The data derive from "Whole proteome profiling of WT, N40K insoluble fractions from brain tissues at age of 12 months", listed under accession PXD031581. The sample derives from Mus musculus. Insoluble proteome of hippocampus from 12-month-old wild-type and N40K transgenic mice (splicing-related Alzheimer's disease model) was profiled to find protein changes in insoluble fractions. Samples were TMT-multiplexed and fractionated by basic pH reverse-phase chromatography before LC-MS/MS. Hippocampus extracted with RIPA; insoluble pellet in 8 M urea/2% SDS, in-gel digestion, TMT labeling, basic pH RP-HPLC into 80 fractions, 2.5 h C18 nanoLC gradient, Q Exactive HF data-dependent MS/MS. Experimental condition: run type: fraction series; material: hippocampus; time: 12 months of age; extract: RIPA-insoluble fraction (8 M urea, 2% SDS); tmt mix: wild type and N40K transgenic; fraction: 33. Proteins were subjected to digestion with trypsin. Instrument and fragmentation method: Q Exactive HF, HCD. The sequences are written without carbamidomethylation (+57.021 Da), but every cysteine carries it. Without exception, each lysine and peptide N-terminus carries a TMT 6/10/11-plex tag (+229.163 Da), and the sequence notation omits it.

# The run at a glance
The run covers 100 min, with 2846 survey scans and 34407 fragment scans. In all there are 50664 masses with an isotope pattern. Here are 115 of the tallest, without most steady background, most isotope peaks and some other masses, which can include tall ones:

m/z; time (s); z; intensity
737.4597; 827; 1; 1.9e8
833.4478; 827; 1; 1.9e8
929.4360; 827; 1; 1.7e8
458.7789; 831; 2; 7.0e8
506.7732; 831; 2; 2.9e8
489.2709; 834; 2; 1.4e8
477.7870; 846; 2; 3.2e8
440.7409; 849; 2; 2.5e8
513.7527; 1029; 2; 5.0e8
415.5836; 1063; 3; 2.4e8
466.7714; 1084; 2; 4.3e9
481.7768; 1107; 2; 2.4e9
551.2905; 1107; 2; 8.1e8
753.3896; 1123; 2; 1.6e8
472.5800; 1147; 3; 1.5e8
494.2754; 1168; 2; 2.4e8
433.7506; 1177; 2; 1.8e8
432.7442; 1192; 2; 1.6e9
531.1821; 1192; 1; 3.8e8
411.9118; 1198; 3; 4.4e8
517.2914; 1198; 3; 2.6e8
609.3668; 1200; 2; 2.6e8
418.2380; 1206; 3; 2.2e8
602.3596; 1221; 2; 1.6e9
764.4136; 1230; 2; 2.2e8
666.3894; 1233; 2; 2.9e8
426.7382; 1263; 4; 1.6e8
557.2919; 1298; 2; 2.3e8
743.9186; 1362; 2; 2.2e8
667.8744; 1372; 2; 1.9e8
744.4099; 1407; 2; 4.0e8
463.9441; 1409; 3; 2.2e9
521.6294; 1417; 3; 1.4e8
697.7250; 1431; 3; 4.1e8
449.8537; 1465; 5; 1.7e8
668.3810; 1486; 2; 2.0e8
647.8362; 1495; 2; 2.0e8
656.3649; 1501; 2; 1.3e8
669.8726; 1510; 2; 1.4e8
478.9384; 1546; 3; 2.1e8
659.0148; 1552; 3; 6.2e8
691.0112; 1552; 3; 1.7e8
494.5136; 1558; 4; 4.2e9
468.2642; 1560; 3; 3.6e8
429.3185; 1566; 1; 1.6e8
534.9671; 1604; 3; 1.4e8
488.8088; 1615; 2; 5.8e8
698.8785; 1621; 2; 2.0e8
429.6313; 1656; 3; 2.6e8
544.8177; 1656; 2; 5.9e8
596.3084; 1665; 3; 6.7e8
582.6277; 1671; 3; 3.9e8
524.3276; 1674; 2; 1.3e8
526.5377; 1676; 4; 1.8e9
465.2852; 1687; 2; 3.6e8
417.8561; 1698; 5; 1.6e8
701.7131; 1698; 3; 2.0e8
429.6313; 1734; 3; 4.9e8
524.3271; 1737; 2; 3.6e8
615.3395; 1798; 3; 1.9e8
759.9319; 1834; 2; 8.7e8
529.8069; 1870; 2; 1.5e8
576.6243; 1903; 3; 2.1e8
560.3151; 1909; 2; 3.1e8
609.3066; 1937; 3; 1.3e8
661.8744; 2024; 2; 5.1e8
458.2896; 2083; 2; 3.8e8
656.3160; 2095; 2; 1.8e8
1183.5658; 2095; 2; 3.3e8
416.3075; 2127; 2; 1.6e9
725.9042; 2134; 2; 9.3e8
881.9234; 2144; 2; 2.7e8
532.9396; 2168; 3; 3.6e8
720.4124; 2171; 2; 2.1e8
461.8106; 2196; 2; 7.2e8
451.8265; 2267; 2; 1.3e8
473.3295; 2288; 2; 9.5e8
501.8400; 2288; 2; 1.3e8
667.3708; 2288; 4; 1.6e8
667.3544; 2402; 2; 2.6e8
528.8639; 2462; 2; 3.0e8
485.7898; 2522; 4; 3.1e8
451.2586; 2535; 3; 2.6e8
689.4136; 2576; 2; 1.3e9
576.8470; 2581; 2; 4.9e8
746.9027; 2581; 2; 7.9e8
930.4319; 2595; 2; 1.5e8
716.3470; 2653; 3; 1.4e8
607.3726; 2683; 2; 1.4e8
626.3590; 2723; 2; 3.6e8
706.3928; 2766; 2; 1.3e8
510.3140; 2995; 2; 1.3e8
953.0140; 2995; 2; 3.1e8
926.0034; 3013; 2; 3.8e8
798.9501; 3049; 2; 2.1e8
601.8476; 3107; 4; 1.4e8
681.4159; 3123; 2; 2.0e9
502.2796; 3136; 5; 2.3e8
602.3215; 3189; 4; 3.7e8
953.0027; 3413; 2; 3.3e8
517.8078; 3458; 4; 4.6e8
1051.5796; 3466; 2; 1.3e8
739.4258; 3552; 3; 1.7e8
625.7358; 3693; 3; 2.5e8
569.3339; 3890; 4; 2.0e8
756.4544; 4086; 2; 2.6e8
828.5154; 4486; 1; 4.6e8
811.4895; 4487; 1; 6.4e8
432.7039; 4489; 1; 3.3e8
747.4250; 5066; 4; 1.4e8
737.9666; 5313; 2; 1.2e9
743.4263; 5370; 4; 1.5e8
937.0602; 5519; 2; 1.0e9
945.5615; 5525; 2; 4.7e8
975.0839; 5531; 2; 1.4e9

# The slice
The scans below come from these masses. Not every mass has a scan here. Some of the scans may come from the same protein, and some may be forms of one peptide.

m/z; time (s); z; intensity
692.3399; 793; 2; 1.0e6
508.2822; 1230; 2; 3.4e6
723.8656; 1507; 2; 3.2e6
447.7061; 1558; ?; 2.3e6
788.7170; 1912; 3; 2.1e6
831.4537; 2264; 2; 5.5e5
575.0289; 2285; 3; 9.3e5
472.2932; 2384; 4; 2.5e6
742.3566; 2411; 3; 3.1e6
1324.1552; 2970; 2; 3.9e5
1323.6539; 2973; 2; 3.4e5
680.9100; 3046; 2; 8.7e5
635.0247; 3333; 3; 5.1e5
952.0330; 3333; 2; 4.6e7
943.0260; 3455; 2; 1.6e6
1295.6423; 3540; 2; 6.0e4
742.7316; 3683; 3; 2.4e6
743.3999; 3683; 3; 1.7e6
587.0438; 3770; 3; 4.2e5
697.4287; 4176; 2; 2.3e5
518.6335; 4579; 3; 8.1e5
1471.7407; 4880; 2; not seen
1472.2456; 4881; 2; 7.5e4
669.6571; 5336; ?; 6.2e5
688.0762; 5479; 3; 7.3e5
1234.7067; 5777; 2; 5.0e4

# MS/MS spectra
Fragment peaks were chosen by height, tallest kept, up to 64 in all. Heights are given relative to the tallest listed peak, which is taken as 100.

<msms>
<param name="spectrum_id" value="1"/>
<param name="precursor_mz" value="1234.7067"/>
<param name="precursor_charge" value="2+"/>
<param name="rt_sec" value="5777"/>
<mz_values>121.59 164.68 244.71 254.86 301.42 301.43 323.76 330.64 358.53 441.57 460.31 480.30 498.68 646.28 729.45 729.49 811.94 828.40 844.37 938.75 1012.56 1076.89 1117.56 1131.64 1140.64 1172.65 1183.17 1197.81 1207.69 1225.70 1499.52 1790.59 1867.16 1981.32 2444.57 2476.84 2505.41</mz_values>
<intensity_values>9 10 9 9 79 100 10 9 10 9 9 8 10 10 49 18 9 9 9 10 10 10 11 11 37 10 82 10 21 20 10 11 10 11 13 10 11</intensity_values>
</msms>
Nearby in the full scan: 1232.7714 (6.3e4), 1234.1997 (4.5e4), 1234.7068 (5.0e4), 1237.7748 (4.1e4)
Proposed sequence: no confident match

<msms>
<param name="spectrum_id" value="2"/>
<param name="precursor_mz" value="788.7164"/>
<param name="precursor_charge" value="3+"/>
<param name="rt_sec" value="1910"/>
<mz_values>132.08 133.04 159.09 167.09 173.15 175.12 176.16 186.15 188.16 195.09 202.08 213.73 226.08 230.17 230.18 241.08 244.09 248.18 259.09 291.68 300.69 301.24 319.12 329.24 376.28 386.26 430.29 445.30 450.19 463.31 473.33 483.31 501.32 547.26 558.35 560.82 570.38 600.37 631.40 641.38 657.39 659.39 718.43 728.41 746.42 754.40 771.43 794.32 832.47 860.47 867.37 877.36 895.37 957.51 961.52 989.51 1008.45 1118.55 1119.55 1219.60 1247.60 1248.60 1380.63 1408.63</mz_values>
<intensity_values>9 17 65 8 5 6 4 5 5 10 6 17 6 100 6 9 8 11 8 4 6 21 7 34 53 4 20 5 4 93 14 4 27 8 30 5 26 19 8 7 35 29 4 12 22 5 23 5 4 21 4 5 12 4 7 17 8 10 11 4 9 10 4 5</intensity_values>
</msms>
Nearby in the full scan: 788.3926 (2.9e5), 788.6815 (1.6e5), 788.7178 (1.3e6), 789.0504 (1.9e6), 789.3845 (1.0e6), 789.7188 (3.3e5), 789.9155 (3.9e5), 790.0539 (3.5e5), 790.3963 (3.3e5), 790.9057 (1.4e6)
Proposed sequence: VTAGTSNEEECWNGHSK
Confidence in the match: 99%
Could also be: nothing close
Source protein: Glypican-6 (Gpc6, Q9R087)
Fragment annotation:
376.28: y_1
463.31: y_2
600.37: y_3
300.69: y_3^2+
657.39: y_4
771.43: y_5
957.51: y_6
329.24: b_1
430.29: b_2
501.32: b_3
558.35: b_4
659.39: b_5
746.42: b_6
860.47: b_7
989.51: b_8
1118.55: b_9
1247.60: b_10
445.30: y_2-H2O
291.68: y_3-H2O^2+
754.40: y_5-NH3
483.31: b_3-H2O
641.38: b_5-H2O
728.41: b_6-H2O
301.24: a_1
473.33: a_3
631.40: a_5
718.43: a_6
832.47: a_7
961.52: a_8
1219.60: a_10
167.09: GH-CO internal
195.09: GH internal
202.08: SN internal
226.08: NE-H2O internal
241.08: EE-H2O internal
244.09: NE internal
259.09: EE internal
133.04: imm(C(cam))
159.09: imm(W)
230.17: cleaved tag
1119.55: b_9 iso1
1248.60: b_10 iso1

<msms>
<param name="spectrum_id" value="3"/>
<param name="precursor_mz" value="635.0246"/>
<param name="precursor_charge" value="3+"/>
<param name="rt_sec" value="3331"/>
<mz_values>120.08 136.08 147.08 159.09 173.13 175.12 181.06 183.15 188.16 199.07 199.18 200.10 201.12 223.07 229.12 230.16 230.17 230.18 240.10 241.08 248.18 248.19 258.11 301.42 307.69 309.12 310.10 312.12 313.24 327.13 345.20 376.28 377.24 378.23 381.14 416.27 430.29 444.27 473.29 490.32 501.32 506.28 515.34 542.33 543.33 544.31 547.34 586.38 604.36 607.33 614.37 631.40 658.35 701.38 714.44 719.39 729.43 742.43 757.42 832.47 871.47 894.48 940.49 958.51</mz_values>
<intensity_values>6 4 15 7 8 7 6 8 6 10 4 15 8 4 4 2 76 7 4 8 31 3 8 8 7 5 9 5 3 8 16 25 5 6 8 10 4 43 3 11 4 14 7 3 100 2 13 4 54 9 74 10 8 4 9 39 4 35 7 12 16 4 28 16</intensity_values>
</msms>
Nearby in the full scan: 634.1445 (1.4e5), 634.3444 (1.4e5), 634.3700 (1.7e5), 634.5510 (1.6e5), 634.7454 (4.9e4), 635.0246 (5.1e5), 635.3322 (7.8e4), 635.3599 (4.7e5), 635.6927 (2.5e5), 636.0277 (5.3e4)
Proposed sequence: DVVAQESLLDGGNK
Confidence in the match: 99%
Could also be: nothing close
Source protein: Agrin (Agrn, M0QWP1)
Fragment annotation:
376.28: y_1
490.32: y_2
547.34: y_3
604.36: y_4
719.39: y_5
832.47: y_6
345.20: b_1
444.27: b_2
543.33: b_3
614.37: b_4
742.43: b_5
871.47: b_6
958.51: b_7
473.29: y_2-NH3
701.38: y_5-H2O
940.49: b_7-H2O
416.27: a_2
515.34: a_3
586.38: a_4
714.44: a_5
173.13: SL-CO internal
200.10: AQ internal
201.12: SL internal
229.12: LD internal
240.10: QE-H2O internal
258.11: QE internal
230.17: cleaved tag

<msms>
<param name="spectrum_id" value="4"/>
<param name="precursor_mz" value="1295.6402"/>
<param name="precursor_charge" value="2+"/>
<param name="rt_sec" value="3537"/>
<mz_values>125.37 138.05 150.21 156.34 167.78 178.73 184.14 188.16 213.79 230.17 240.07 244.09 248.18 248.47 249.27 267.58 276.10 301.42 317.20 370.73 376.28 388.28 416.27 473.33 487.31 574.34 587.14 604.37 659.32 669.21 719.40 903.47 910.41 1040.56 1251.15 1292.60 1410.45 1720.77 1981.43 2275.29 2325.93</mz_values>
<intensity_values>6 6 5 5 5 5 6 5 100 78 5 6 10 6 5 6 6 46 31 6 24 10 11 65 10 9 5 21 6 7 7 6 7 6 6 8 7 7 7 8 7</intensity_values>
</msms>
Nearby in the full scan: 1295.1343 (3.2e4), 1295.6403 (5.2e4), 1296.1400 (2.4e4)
Proposed sequence: SVASNQSEMEYSSLQDMPK isolated at M+1
Confidence in the match: 98%
Could also be: nothing close
Source protein: Cell cycle and apoptosis regulator protein 2 (Ccar2, Q8VDP4)
Fragment annotation:
376.28: y_1
473.33: y_2
604.37: y_3
719.40: y_4
317.20: b_1
416.27: b_2
487.31: b_3
574.34: b_4
903.47: b_7
1292.60: b_10
388.28: a_2
230.17: cleaved tag

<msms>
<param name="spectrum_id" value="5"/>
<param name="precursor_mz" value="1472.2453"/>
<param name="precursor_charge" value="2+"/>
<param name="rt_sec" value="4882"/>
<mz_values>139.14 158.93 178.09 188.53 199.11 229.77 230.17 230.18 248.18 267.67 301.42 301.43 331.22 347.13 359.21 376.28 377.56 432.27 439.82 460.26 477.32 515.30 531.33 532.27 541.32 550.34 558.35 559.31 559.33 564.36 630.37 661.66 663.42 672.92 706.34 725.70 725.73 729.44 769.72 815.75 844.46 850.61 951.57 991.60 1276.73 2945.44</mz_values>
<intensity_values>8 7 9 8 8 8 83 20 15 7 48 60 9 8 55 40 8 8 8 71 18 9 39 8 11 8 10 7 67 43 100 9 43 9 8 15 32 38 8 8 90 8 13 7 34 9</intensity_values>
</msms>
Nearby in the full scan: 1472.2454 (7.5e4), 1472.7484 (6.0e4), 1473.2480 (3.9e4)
Proposed sequence: ETVAVDPTAMDTDCGSLSTVVSTK isolated at M+1
Confidence in the match: 90%
Could also be: nothing close
Source protein: Rapamycin-insensitive companion of mTOR (Rictor, Q6QI06)
Fragment annotation:
376.28: y_1
477.32: y_2
564.36: y_3
663.42: y_4
359.21: b_1
460.26: b_2
559.33: b_3
630.37: b_4
729.44: b_5
844.46: b_6
541.32: b_3-H2O
331.22: a_1
432.27: a_2
531.33: a_3
199.11: PT internal
230.17: cleaved tag

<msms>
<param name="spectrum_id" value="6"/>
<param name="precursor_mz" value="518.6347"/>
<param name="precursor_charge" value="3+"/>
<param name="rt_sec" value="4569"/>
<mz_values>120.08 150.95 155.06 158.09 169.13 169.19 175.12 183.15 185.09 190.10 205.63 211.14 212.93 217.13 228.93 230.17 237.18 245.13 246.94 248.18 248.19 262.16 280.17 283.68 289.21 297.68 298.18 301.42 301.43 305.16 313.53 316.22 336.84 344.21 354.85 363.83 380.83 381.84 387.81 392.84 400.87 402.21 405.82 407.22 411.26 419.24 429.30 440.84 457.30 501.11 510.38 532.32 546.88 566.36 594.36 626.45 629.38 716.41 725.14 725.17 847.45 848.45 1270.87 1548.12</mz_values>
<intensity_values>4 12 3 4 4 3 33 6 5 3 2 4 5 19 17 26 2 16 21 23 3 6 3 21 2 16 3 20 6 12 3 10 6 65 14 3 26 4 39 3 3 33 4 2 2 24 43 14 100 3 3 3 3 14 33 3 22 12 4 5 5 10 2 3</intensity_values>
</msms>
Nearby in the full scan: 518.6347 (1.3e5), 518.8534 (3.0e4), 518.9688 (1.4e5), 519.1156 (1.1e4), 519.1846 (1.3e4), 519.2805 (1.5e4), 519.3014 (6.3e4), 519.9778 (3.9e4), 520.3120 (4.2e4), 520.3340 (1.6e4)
Proposed sequence: NIHLMSPLPFR
Confidence in the match: 99%
Could also be: nothing close
Source protein: Sorbin and SH3 domain-containing protein 1 (Sorbs1, Q62417)
Fragment annotation:
175.12: y_1
419.24: y_3
532.32: y_4
629.38: y_5
716.41: y_6
847.45: y_7
344.21: b_1
457.30: b_2
594.36: b_3
297.68: b_3^2+
158.09: y_1-NH3
305.16: y_2-NH3
402.21: y_3-NH3
316.22: a_1
429.30: a_2
566.36: a_3
183.15: PL-CO internal
185.09: SP internal
211.14: PL internal
217.13: PF-CO internal
245.13: PF internal
280.17: SPL-H2O internal
298.18: SPL internal
120.08: imm(F)
230.17: cleaved tag

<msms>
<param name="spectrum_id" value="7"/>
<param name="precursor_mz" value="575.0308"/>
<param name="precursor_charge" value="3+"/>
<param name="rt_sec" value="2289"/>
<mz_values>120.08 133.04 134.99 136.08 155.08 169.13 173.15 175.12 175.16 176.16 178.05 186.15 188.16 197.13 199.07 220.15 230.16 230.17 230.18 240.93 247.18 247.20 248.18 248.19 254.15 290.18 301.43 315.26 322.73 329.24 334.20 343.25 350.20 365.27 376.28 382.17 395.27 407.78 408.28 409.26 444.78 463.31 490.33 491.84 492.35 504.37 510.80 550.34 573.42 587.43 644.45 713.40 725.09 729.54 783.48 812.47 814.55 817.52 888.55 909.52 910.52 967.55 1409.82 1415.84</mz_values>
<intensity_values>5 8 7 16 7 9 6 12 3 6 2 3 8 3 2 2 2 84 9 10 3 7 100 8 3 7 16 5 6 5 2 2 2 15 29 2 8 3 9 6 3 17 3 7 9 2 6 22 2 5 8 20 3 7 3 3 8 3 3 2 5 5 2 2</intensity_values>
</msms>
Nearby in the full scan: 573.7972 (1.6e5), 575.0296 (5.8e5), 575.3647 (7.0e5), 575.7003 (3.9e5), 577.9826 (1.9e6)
Proposed sequence: KGIGPVYSSK
Confidence in the match: 99%
Could also be: nothing close
Source protein: Adenylosuccinate synthetase isozyme 2 (Adss2, P46664)
Fragment annotation:
376.28: y_1
463.31: y_2
550.34: y_3
713.40: y_4
812.47: y_5
909.52: y_6
587.43: b_1
644.45: b_2
322.73: b_2^2+
814.55: b_4
407.78: b_4^2+
729.54: a_3
254.15: GPV internal
136.08: imm(Y)
230.17: cleaved tag

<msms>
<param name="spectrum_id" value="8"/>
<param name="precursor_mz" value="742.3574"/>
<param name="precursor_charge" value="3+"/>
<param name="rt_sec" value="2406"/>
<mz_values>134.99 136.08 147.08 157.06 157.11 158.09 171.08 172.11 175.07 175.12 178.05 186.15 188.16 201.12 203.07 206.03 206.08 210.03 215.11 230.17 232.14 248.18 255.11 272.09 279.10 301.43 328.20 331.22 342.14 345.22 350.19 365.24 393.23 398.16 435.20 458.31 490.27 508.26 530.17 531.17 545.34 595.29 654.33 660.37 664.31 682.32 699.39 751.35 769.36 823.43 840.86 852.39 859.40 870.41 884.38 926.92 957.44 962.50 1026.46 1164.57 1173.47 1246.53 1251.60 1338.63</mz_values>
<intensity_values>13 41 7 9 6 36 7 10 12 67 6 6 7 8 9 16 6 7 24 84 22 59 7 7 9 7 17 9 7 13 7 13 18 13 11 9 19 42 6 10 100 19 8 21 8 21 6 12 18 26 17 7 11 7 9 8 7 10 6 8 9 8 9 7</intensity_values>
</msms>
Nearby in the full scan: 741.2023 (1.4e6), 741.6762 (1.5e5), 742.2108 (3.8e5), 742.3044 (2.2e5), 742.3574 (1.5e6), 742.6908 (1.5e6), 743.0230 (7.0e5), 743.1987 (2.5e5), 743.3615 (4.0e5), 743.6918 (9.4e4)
Proposed sequence: YDSSSTSSSDRYDSLLGR
Confidence in the match: 99%
Could also be: nothing close
Source protein: Protein phosphatase 1 regulatory subunit 12A (Ppp1r12a, Q9DBR7)
Fragment annotation:
175.12: y_1
232.14: y_2
345.22: y_3
458.31: y_4
545.34: y_5
660.37: y_6
823.43: y_7
490.27: y_8^2+
859.40: y_16^2+
393.23: b_1
508.26: b_2
595.29: b_3
682.32: b_4
769.36: b_5
870.41: b_6
957.44: b_7
1246.53: b_10
840.86: b_13^2+
884.38: b_14^2+
157.11: y_1-H2O
158.09: y_1-NH3
215.11: y_2-NH3
328.20: y_3-NH3
962.50: y_8-NH3
1164.57: y_10-NH3
1251.60: y_11-NH3
1338.63: y_12-NH3
664.31: b_4-H2O
751.35: b_5-H2O
852.39: b_6-H2O
1026.46: b_8-H2O
365.24: a_1
654.33: a_4
147.08: SS-CO internal
157.06: SS-H2O internal
175.07: SS internal
201.12: SL internal
203.07: DS internal
279.10: YD internal
435.20: DRY internal
136.08: imm(Y)
230.17: cleaved tag

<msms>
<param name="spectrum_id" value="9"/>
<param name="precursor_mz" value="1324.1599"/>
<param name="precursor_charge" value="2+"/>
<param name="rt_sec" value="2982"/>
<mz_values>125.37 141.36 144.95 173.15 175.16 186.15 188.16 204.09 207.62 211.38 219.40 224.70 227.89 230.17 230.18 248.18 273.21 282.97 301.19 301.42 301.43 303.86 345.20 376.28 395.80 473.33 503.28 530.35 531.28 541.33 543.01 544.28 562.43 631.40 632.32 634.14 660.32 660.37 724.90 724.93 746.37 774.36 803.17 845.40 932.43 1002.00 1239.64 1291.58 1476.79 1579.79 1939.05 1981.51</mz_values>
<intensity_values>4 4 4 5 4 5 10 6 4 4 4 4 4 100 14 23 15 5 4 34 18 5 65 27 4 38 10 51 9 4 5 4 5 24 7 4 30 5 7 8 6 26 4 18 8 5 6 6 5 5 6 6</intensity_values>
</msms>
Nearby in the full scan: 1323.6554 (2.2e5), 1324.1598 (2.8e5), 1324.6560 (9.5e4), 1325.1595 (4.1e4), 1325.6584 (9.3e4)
Proposed sequence: DWENASTTSSVASGTEYTGPK isolated at M+1
Confidence in the match: 99%
Could also be: nothing close
Source protein: Calmodulin-regulated spectrin-associated protein 2 (Camsap2, Q8C1B1)
Fragment annotation:
376.28: y_1
473.33: y_2
530.35: y_3
631.40: y_4
1239.64: y_10
345.20: b_1
531.28: b_2
660.32: b_3
774.36: b_4
845.40: b_5
932.43: b_6
503.28: a_2
632.32: a_3
746.37: a_4
230.17: cleaved tag

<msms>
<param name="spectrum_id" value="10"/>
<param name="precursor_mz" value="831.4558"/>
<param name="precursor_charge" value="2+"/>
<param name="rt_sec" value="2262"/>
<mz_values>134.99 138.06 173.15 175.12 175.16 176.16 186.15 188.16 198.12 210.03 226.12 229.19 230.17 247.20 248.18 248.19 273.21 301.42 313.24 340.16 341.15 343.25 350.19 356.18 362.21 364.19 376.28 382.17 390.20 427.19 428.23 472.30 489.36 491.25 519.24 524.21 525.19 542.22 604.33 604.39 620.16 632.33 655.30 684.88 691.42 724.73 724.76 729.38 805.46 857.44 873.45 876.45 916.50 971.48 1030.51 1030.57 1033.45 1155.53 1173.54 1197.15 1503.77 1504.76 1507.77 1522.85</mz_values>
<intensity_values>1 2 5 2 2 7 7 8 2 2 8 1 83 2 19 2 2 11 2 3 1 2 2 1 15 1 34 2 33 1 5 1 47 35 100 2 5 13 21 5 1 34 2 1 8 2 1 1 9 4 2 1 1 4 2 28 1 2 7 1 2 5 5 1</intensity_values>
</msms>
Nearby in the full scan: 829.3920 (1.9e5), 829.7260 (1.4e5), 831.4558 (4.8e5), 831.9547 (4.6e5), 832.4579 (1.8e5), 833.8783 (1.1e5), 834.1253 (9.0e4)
Proposed sequence: CELPQNSDIK
Confidence in the match: 99%
Could also be: nothing close
Source protein: E3 SUMO-protein ligase RanBP2 (Ranbp2, Q9ERU9)
Fragment annotation:
376.28: y_1
489.36: y_2
604.39: y_3
691.42: y_4
805.46: y_5
1030.57: y_7
390.20: b_1
519.24: b_2
632.33: b_3
729.38: b_4
857.44: b_5
971.48: b_6
1173.54: b_8
916.50: y_6-NH3
1155.53: b_8-H2O
362.21: a_1
491.25: a_2
604.33: a_3
198.12: PQ-CO internal
226.12: PQ internal
340.16: PQN internal
427.19: PQNS internal
542.22: PQNSD internal
655.30: PQNSDI internal
230.17: cleaved tag

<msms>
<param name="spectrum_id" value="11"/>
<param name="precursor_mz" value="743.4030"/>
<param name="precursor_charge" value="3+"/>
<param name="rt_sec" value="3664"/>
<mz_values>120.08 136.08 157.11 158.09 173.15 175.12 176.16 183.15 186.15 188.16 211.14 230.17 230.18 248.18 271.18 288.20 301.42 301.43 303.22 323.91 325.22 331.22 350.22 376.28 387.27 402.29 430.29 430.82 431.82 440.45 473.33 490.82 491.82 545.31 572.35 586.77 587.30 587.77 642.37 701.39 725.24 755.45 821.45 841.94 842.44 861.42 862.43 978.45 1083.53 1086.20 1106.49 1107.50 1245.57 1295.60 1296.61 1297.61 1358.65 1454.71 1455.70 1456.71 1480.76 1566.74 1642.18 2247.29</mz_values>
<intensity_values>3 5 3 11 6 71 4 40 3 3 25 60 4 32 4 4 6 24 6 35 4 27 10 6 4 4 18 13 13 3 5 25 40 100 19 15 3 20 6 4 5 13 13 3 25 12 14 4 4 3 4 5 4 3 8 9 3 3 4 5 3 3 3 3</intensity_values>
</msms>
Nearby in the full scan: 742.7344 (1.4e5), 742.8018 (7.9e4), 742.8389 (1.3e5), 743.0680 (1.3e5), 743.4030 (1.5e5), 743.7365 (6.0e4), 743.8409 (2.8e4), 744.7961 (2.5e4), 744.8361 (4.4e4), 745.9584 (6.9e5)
Proposed sequence: TVDPLPLREDCEANVLR isolated at M+2
Confidence in the match: 99%
Could also be: nothing close
Source protein: Nuclear protein MDM1 (Mdm1, Q9D067)
Fragment annotation:
175.12: y_1
288.20: y_2
387.27: y_3
572.35: y_5
701.39: y_6
861.42: y_7
331.22: b_1
430.29: b_2
545.31: b_3
642.37: b_4
755.45: b_5
157.11: y_1-H2O
158.09: y_1-NH3
271.18: y_2-NH3
1454.71: y_12-NH3
303.22: a_1
402.29: a_2
230.17: cleaved tag
862.43: y_7 iso1

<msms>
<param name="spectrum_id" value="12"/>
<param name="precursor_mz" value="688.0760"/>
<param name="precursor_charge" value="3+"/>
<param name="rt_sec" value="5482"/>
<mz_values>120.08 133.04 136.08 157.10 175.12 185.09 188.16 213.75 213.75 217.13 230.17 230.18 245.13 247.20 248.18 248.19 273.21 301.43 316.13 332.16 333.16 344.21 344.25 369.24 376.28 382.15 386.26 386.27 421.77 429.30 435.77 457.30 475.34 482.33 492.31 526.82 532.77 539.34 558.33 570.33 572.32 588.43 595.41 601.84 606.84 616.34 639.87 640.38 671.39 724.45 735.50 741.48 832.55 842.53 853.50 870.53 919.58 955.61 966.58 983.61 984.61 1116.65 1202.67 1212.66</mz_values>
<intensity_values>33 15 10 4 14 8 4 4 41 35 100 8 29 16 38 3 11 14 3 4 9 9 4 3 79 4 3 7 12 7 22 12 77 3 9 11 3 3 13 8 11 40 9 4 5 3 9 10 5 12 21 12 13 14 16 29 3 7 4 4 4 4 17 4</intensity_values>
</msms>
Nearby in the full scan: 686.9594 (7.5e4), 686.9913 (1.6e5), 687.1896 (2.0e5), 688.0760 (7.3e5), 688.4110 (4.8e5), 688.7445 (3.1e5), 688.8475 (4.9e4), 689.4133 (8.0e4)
Proposed sequence: RILEELCSPFIVK
Confidence in the match: 99%
Could also be: nothing close
Source protein: cGMP-dependent protein kinase 2 (Prkg2, Q61410)
Fragment annotation:
376.28: y_1
475.34: y_2
588.43: y_3
735.50: y_4
832.55: y_5
919.58: y_6
386.27: b_1
741.48: b_4
870.53: b_5
435.77: b_5^2+
983.61: b_6
492.31: b_6^2+
572.32: b_7^2+
482.33: b_2-NH3
595.41: b_3-NH3
724.45: b_4-NH3
853.50: b_5-NH3
966.58: b_6-NH3
1212.66: b_8-H2O
606.84: b_8-H2O^2+
842.53: a_5
955.61: a_6
157.10: SP-CO internal
185.09: SP internal
217.13: PF-CO internal
245.13: PF internal
332.16: SPF internal
120.08: imm(F)
133.04: imm(C(cam))
230.17: cleaved tag
984.61: b_6 iso1

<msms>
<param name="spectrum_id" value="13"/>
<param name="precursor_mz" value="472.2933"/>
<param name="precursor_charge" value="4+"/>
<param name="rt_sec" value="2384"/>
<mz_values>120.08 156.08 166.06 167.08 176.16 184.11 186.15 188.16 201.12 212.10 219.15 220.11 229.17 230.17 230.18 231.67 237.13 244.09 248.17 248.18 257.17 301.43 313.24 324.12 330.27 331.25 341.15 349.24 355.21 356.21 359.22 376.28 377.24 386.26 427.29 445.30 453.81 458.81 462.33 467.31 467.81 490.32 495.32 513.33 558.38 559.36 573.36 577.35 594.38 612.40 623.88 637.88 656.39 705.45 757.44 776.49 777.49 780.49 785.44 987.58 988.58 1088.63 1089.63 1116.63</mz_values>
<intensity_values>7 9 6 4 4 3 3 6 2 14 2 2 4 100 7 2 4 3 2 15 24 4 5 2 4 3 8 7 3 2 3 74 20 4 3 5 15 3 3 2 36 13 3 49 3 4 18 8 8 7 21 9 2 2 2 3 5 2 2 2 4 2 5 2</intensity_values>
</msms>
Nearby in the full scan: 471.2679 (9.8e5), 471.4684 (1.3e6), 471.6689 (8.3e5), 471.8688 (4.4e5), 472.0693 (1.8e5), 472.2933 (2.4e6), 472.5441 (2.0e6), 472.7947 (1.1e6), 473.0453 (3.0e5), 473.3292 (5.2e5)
Proposed sequence: FISKPNEVHK
Confidence in the match: 99%
Could also be: nothing close
Source protein: Immunoglobulin heavy constant mu (Ighm, P01872)
Fragment annotation:
376.28: y_1
513.33: y_2
257.17: y_2^2+
612.40: y_3
377.24: b_1
490.32: b_2
577.35: b_3
467.81: b_4^2+
573.36: b_6^2+
637.88: b_7^2+
495.32: y_2-H2O
458.81: b_4-H2O^2+
349.24: a_1
462.33: a_2
184.11: PN-CO internal
201.12: IS internal
212.10: PN internal
237.13: VH internal
244.09: NE internal
341.15: PNE internal
427.29: SK-H2O internal
445.30: SK internal
558.38: ISK internal
656.39: SKPN internal
120.08: imm(F)
230.17: cleaved tag

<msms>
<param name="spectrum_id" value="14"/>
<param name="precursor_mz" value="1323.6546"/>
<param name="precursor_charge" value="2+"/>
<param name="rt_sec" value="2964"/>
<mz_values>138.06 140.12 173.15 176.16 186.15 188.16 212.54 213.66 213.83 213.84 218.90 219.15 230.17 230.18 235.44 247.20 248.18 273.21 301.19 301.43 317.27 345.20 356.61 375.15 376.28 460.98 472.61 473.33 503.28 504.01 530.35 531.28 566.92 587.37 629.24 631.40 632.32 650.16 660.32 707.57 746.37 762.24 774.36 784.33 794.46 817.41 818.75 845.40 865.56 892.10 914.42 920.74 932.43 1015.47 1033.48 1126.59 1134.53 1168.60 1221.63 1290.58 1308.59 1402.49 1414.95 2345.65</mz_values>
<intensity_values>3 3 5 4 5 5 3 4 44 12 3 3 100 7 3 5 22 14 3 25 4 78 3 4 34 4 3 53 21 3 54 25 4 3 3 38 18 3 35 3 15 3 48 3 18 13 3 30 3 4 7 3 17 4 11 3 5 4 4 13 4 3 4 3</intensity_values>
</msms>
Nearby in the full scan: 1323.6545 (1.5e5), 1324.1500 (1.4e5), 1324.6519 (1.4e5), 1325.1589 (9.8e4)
Proposed sequence: DWENASTTSSVASGTEYTGPK
Confidence in the match: 99%
Could also be: nothing close
Source protein: Calmodulin-regulated spectrin-associated protein 2 (Camsap2, Q8C1B1)
Fragment annotation:
376.28: y_1
473.33: y_2
530.35: y_3
631.40: y_4
794.46: y_5
1168.60: y_9
345.20: b_1
531.28: b_2
660.32: b_3
774.36: b_4
845.40: b_5
932.43: b_6
1033.48: b_7
1134.53: b_8
1308.59: b_10
1221.63: y_10-H2O
914.42: b_6-H2O
1015.47: b_7-H2O
1290.58: b_10-H2O
503.28: a_2
632.32: a_3
746.37: a_4
817.41: a_5
375.15: SGTE internal
230.17: cleaved tag

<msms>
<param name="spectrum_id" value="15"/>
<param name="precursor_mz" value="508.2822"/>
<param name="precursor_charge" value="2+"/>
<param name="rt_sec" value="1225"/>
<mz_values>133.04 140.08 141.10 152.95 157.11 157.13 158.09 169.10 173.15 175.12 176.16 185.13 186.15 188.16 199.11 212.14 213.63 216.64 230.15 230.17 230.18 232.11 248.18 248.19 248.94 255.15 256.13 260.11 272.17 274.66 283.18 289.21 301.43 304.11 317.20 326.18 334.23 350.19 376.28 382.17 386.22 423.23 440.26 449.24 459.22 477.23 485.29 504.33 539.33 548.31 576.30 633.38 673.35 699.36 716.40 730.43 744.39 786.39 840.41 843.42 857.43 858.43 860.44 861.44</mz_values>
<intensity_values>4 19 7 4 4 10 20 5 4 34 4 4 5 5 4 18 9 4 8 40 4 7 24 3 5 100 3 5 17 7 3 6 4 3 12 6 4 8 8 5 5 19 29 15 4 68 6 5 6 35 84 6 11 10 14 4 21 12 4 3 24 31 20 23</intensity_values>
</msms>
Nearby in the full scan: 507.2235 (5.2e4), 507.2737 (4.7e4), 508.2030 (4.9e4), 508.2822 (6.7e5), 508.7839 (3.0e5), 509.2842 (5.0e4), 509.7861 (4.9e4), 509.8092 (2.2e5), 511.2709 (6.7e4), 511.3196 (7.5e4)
Proposed sequence: SCVPAPR
Confidence in the match: 99%
Could also be: nothing close
Source protein: Isoform 2 of Sorbin and SH3 domain-containing protein 2 (Sorbs2, Q3UTJ2-2) (or a close relative)
Fragment annotation:
175.12: y_1
272.17: y_2
440.26: y_4
539.33: y_5
699.36: y_6
317.20: b_1
477.23: b_2
576.30: b_3
673.35: b_4
744.39: b_5
157.11: y_1-H2O
158.09: y_1-NH3
255.15: y_2-NH3
326.18: y_3-NH3
423.23: y_4-NH3
459.22: b_2-H2O
289.21: a_1
449.24: a_2
548.31: a_3
716.40: a_5
141.10: PA-CO internal
169.10: PA internal
232.11: CV-CO internal
260.11: CV internal
133.04: imm(C(cam))
230.17: cleaved tag

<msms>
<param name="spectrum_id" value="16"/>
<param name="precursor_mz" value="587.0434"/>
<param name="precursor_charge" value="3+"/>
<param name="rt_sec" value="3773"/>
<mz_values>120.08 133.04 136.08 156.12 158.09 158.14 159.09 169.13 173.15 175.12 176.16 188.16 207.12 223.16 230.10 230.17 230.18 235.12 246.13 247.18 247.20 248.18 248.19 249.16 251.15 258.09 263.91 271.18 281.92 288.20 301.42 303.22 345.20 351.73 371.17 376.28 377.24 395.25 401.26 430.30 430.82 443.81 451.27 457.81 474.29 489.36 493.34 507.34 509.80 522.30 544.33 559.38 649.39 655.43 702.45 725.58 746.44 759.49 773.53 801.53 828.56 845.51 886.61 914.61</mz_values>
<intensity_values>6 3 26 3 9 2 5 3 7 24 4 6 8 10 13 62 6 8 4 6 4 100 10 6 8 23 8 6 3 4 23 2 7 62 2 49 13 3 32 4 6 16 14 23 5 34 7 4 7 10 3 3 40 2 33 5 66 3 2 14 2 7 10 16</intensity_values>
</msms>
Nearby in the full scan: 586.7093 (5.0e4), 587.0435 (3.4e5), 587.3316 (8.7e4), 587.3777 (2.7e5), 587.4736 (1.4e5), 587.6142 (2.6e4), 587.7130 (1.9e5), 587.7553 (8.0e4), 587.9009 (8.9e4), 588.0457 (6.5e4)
Proposed sequence: KDVLVPCLK
Confidence in the match: 99%
Could also be: nothing close
Source protein: Next to BRCA1 gene 1 protein (Nbr1, P97432)
Fragment annotation:
376.28: y_1
489.36: y_2
649.39: y_3
746.44: y_4
845.51: y_5
702.45: b_2
351.73: b_2^2+
801.53: b_3
401.26: b_3^2+
914.61: b_4
457.81: b_4^2+
507.34: b_5^2+
773.53: a_3
886.61: a_4
230.10: PC-CO internal
258.09: PC internal
371.17: PCL internal
133.04: imm(C(cam))
230.17: cleaved tag

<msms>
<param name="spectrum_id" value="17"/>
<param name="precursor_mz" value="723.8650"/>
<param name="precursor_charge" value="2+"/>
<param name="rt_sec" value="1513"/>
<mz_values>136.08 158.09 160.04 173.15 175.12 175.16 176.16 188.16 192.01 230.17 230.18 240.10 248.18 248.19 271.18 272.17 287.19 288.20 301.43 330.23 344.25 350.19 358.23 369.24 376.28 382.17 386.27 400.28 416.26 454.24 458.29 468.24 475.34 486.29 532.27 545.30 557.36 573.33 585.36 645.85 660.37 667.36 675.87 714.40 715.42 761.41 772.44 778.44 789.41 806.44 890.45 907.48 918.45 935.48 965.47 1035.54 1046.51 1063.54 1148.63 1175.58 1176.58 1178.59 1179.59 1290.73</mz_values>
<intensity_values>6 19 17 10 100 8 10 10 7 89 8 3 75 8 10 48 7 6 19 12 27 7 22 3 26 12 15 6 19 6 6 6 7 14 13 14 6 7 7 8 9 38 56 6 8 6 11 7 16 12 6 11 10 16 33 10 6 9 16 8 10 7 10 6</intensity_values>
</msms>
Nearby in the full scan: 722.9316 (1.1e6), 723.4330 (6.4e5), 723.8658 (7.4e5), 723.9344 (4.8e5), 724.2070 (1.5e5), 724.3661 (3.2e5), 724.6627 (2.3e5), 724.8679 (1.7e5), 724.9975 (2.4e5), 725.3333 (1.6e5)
Proposed sequence: no reliable match

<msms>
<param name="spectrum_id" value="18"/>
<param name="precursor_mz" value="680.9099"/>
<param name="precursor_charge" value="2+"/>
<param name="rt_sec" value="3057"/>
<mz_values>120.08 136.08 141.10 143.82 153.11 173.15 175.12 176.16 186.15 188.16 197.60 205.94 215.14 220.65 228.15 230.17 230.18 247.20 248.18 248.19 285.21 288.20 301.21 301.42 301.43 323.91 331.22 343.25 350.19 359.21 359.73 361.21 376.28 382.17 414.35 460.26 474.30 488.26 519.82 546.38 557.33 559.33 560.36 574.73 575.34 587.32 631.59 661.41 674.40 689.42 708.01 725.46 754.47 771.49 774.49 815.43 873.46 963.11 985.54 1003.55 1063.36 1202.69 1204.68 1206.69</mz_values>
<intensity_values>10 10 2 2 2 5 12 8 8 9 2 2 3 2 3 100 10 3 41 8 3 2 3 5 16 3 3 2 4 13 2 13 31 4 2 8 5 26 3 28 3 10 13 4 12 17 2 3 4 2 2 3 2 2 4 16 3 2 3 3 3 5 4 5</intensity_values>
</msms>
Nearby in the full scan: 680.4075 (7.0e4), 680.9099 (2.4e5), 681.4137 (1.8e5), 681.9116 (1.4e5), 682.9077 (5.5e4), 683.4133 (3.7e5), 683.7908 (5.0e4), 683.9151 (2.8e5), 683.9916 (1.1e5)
Proposed sequence: EEVIDGLK
Confidence in the match: 99%
Could also be: nothing close
Source protein: EF-hand calcium-binding domain-containing protein 6 (Efcab6, Q6P1E8)
Fragment annotation:
376.28: y_1
546.38: y_3
661.41: y_4
774.49: y_5
359.21: b_1
488.26: b_2
587.32: b_3
815.43: b_5
985.54: b_7
331.22: a_1
460.26: a_2
559.33: a_3
230.17: cleaved tag

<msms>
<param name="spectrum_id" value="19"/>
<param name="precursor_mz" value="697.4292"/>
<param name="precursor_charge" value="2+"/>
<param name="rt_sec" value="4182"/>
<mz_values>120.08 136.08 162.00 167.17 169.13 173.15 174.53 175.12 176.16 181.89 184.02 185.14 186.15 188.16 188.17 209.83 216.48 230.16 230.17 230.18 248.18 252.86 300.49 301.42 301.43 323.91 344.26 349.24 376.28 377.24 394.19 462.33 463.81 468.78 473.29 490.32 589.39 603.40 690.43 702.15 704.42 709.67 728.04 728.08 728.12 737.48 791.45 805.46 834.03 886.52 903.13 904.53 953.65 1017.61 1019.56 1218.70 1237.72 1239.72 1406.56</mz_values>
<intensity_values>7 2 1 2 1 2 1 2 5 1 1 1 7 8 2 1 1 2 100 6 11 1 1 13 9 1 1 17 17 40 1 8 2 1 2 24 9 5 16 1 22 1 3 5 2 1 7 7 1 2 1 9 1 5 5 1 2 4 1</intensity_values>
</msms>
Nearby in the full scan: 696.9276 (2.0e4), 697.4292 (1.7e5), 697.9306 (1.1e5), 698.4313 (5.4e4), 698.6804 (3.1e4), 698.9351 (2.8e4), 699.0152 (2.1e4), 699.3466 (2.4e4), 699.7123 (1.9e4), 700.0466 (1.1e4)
Proposed sequence: FLVDSINK
Confidence in the match: 55%
Could also be: FIVDSLNK - 40%
Leucine and isoleucine cannot be told apart here.
Source protein: Unconventional myosin-Ie (Myo1e, E9Q634) (or a close relative)
Fragment annotation (first sequence):
376.28: y_1
603.40: y_3
690.43: y_4
805.46: y_5
1017.61: y_7
377.24: b_1
490.32: b_2
589.39: b_3
704.42: b_4
791.45: b_5
904.53: b_6
473.29: y_2-NH3
886.52: b_6-H2O
349.24: a_1
462.33: a_2
120.08: imm(F)
230.17: cleaved tag

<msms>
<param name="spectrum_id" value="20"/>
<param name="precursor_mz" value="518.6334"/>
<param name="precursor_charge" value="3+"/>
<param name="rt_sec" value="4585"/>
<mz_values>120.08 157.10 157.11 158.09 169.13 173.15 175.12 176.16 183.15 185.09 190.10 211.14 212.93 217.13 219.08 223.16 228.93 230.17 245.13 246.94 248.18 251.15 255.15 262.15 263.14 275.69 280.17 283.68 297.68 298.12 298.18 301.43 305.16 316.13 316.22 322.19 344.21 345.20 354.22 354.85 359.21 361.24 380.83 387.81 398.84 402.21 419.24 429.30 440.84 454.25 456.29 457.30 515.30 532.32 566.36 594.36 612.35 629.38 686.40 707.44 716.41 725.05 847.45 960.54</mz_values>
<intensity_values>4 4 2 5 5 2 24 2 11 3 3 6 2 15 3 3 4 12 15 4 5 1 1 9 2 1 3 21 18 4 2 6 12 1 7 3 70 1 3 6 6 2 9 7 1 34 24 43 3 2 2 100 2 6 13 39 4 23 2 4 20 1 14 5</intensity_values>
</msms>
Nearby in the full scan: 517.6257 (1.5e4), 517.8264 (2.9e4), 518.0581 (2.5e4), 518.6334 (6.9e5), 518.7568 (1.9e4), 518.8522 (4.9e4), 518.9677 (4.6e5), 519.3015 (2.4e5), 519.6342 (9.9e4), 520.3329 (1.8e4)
Same precursor as scan 6 and at about the same time. Shared peaks include scan 6's b_3, b_3^2+, y_1, y_3, y_4, y_5, y_6 and y_7.
Proposed sequence: NIHLMSPLPFR
Confidence in the match: 99%
Could also be: nothing close
Source protein: Sorbin and SH3 domain-containing protein 1 (Sorbs1, Q62417)
Fragment annotation:
175.12: y_1
322.19: y_2
419.24: y_3
532.32: y_4
629.38: y_5
716.41: y_6
847.45: y_7
960.54: y_8
344.21: b_1
457.30: b_2
594.36: b_3
297.68: b_3^2+
707.44: b_4
354.22: b_4^2+
157.11: y_1-H2O
158.09: y_1-NH3
305.16: y_2-NH3
402.21: y_3-NH3
515.30: y_4-NH3
612.35: y_5-NH3
454.25: b_6-H2O^2+
316.22: a_1
429.30: a_2
566.36: a_3
157.10: SP-CO internal
183.15: PL-CO internal
185.09: SP internal
211.14: PL internal
217.13: PF-CO internal
219.08: MS internal
223.16: IH-CO internal
245.13: PF internal
251.15: IH internal
280.17: SPL-H2O internal
298.12: MSP-H2O internal
298.18: SPL internal
316.13: MSP internal
120.08: imm(F)
230.17: cleaved tag

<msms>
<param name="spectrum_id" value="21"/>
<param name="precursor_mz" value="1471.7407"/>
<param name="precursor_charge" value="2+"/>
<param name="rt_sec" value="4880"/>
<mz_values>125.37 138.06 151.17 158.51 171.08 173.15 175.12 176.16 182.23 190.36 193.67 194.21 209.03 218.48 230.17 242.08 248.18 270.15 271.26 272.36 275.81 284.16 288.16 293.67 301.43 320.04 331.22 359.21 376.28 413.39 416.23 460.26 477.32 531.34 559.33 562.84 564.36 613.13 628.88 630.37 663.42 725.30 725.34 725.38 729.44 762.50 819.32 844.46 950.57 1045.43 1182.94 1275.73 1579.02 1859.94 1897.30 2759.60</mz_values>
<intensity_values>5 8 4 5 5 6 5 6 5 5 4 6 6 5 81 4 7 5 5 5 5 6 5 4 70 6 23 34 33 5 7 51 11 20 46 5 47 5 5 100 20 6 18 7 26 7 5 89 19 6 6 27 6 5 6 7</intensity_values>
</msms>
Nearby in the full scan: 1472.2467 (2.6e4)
Proposed sequence: ETVAVDPTAMDTDCGSLSTVVSTK
Confidence in the match: 99%
Could also be: nothing close
Source protein: Rapamycin-insensitive companion of mTOR (Rictor, Q6QI06)
Fragment annotation:
376.28: y_1
477.32: y_2
564.36: y_3
663.42: y_4
762.50: y_5
950.57: y_7
359.21: b_1
460.26: b_2
559.33: b_3
630.37: b_4
729.44: b_5
844.46: b_6
331.22: a_1
531.34: a_3
270.15: PTA internal
288.16: SLS internal
230.17: cleaved tag

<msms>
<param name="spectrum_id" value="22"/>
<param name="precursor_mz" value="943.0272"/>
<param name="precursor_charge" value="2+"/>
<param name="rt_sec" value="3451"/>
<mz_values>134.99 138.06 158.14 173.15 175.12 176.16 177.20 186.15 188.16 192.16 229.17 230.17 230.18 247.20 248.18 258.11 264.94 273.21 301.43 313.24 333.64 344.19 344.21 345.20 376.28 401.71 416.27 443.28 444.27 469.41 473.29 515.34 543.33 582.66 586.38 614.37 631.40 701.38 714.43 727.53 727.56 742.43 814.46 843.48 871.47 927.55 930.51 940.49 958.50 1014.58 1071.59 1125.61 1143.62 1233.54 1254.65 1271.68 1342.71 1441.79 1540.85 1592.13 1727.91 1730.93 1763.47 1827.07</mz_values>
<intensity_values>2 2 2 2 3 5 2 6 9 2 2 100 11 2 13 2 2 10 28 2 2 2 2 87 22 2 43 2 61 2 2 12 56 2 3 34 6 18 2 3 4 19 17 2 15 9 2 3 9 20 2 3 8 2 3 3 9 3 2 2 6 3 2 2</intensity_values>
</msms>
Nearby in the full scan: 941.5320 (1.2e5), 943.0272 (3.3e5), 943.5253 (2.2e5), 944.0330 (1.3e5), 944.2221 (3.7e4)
Compared with scan 3, the neutral mass is about 18.01 Da lighter. Recurring here: scan 3's b_1, b_2, b_3, b_4, b_5, b_6, b_7 and y_1. Moved by the same mass: scan 3's y_5 to 701.38, y_6 to 814.46.
Proposed sequence: DVVAQESLLD[Dehydrated]GGNK
Confidence in the match: 85%
Could also be: another sequence or form - 15%
Source protein: Agrin (Agrn, M0QWP1)
Fragment annotation:
376.28: y_1
701.38: y_5
814.46: y_6
927.55: y_7
1014.58: y_8
1143.62: y_9
1271.68: y_10
1342.71: y_11
1441.79: y_12
1540.85: y_13
345.20: b_1
444.27: b_2
543.33: b_3
614.37: b_4
742.43: b_5
871.47: b_6
958.50: b_7
1071.59: b_8
473.29: y_2-NH3
1125.61: y_9-H2O
1254.65: y_10-NH3
940.49: b_7-H2O
416.27: a_2
515.34: a_3
586.38: a_4
714.43: a_5
843.48: a_6
930.51: a_7
258.11: QE internal
230.17: cleaved tag

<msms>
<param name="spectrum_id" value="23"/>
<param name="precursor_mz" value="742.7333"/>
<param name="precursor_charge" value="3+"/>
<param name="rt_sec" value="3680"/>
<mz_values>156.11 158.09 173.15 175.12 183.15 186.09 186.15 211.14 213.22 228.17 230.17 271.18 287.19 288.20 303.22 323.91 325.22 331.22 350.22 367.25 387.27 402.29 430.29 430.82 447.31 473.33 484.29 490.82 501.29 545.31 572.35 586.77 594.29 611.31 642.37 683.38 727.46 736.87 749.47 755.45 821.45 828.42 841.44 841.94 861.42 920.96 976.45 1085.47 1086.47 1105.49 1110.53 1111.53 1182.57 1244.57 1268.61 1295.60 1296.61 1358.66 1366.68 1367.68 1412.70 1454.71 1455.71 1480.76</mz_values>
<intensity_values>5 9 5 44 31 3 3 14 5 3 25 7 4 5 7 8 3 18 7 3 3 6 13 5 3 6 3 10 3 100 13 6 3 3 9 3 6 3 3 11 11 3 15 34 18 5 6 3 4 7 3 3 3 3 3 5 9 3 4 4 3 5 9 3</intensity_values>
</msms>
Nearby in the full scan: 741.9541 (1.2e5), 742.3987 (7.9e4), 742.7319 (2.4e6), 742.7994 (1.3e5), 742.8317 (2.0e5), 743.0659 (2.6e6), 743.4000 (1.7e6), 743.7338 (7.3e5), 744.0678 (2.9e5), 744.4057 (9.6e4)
Proposed sequence: TVDPLPLREDCEANVLR
Confidence in the match: 99%
Could also be: nothing close
Source protein: Nuclear protein MDM1 (Mdm1, Q9D067)
Fragment annotation:
175.12: y_1
288.20: y_2
387.27: y_3
572.35: y_5
861.42: y_7
976.45: y_8
1105.49: y_9
841.44: y_14^2+
331.22: b_1
430.29: b_2
545.31: b_3
642.37: b_4
755.45: b_5
683.38: b_10^2+
158.09: y_1-NH3
271.18: y_2-NH3
484.29: y_4-NH3
1244.57: y_10-NH3
1454.71: y_12-NH3
303.22: a_1
402.29: a_2
727.46: a_5
183.15: PL-CO internal
186.09: AN internal
211.14: PL internal
367.25: PLR internal
611.31: PLRED internal
230.17: cleaved tag

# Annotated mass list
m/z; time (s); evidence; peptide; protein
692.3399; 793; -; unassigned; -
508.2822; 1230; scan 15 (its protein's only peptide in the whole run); SCVPAPR; Sorbs2 (or a close relative) (rests on one peptide)
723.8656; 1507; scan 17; unassigned; -
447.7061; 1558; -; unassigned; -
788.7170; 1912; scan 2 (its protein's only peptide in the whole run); VTAGTSNEEECWNGHSK; Gpc6 (rests on one peptide)
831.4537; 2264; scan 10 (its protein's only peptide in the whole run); CELPQNSDIK; Ranbp2 (rests on one peptide)
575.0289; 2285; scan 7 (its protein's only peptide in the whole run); KGIGPVYSSK; Adss2 (rests on one peptide)
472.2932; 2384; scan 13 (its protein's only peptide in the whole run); FISKPNEVHK; Ighm (rests on one peptide)
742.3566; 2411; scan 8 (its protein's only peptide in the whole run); YDSSSTSSSDRYDSLLGR; Ppp1r12a (rests on one peptide)
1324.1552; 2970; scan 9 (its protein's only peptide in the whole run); DWENASTTSSVASGTEYTGPK isolated at M+1; Camsap2 (rests on one peptide)
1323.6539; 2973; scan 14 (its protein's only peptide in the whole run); DWENASTTSSVASGTEYTGPK; Camsap2 (rests on one peptide)
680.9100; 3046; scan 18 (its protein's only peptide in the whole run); EEVIDGLK; Efcab6 (rests on one peptide)
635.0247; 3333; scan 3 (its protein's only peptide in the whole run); DVVAQESLLDGGNK; Agrn (rests on one peptide)
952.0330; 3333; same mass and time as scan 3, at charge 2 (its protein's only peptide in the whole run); DVVAQESLLDGGNK; Agrn (rests on one peptide)
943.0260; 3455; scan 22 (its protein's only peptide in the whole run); DVVAQESLLD[Dehydrated]GGNK; Agrn (rests on one peptide)
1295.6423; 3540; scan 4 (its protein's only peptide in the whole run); SVASNQSEMEYSSLQDMPK isolated at M+1; Ccar2 (rests on one peptide)
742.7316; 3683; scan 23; TVDPLPLREDCEANVLR; Mdm1
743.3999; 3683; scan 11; TVDPLPLREDCEANVLR isolated at M+2; Mdm1
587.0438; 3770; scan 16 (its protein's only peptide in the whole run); KDVLVPCLK; Nbr1 (rests on one peptide)
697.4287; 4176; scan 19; FLVDSINK (I or L uncertain); Myo1e (or a close relative)
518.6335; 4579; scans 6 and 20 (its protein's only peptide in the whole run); NIHLMSPLPFR; Sorbs1 (rests on one peptide)
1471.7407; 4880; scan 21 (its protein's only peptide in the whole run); ETVAVDPTAMDTDCGSLSTVVSTK; Rictor (rests on one peptide)
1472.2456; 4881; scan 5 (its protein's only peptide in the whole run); ETVAVDPTAMDTDCGSLSTVVSTK isolated at M+1; Rictor (rests on one peptide)
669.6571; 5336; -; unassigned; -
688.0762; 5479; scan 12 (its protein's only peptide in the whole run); RILEELCSPFIVK; Prkg2 (rests on one peptide)
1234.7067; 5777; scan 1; unassigned; -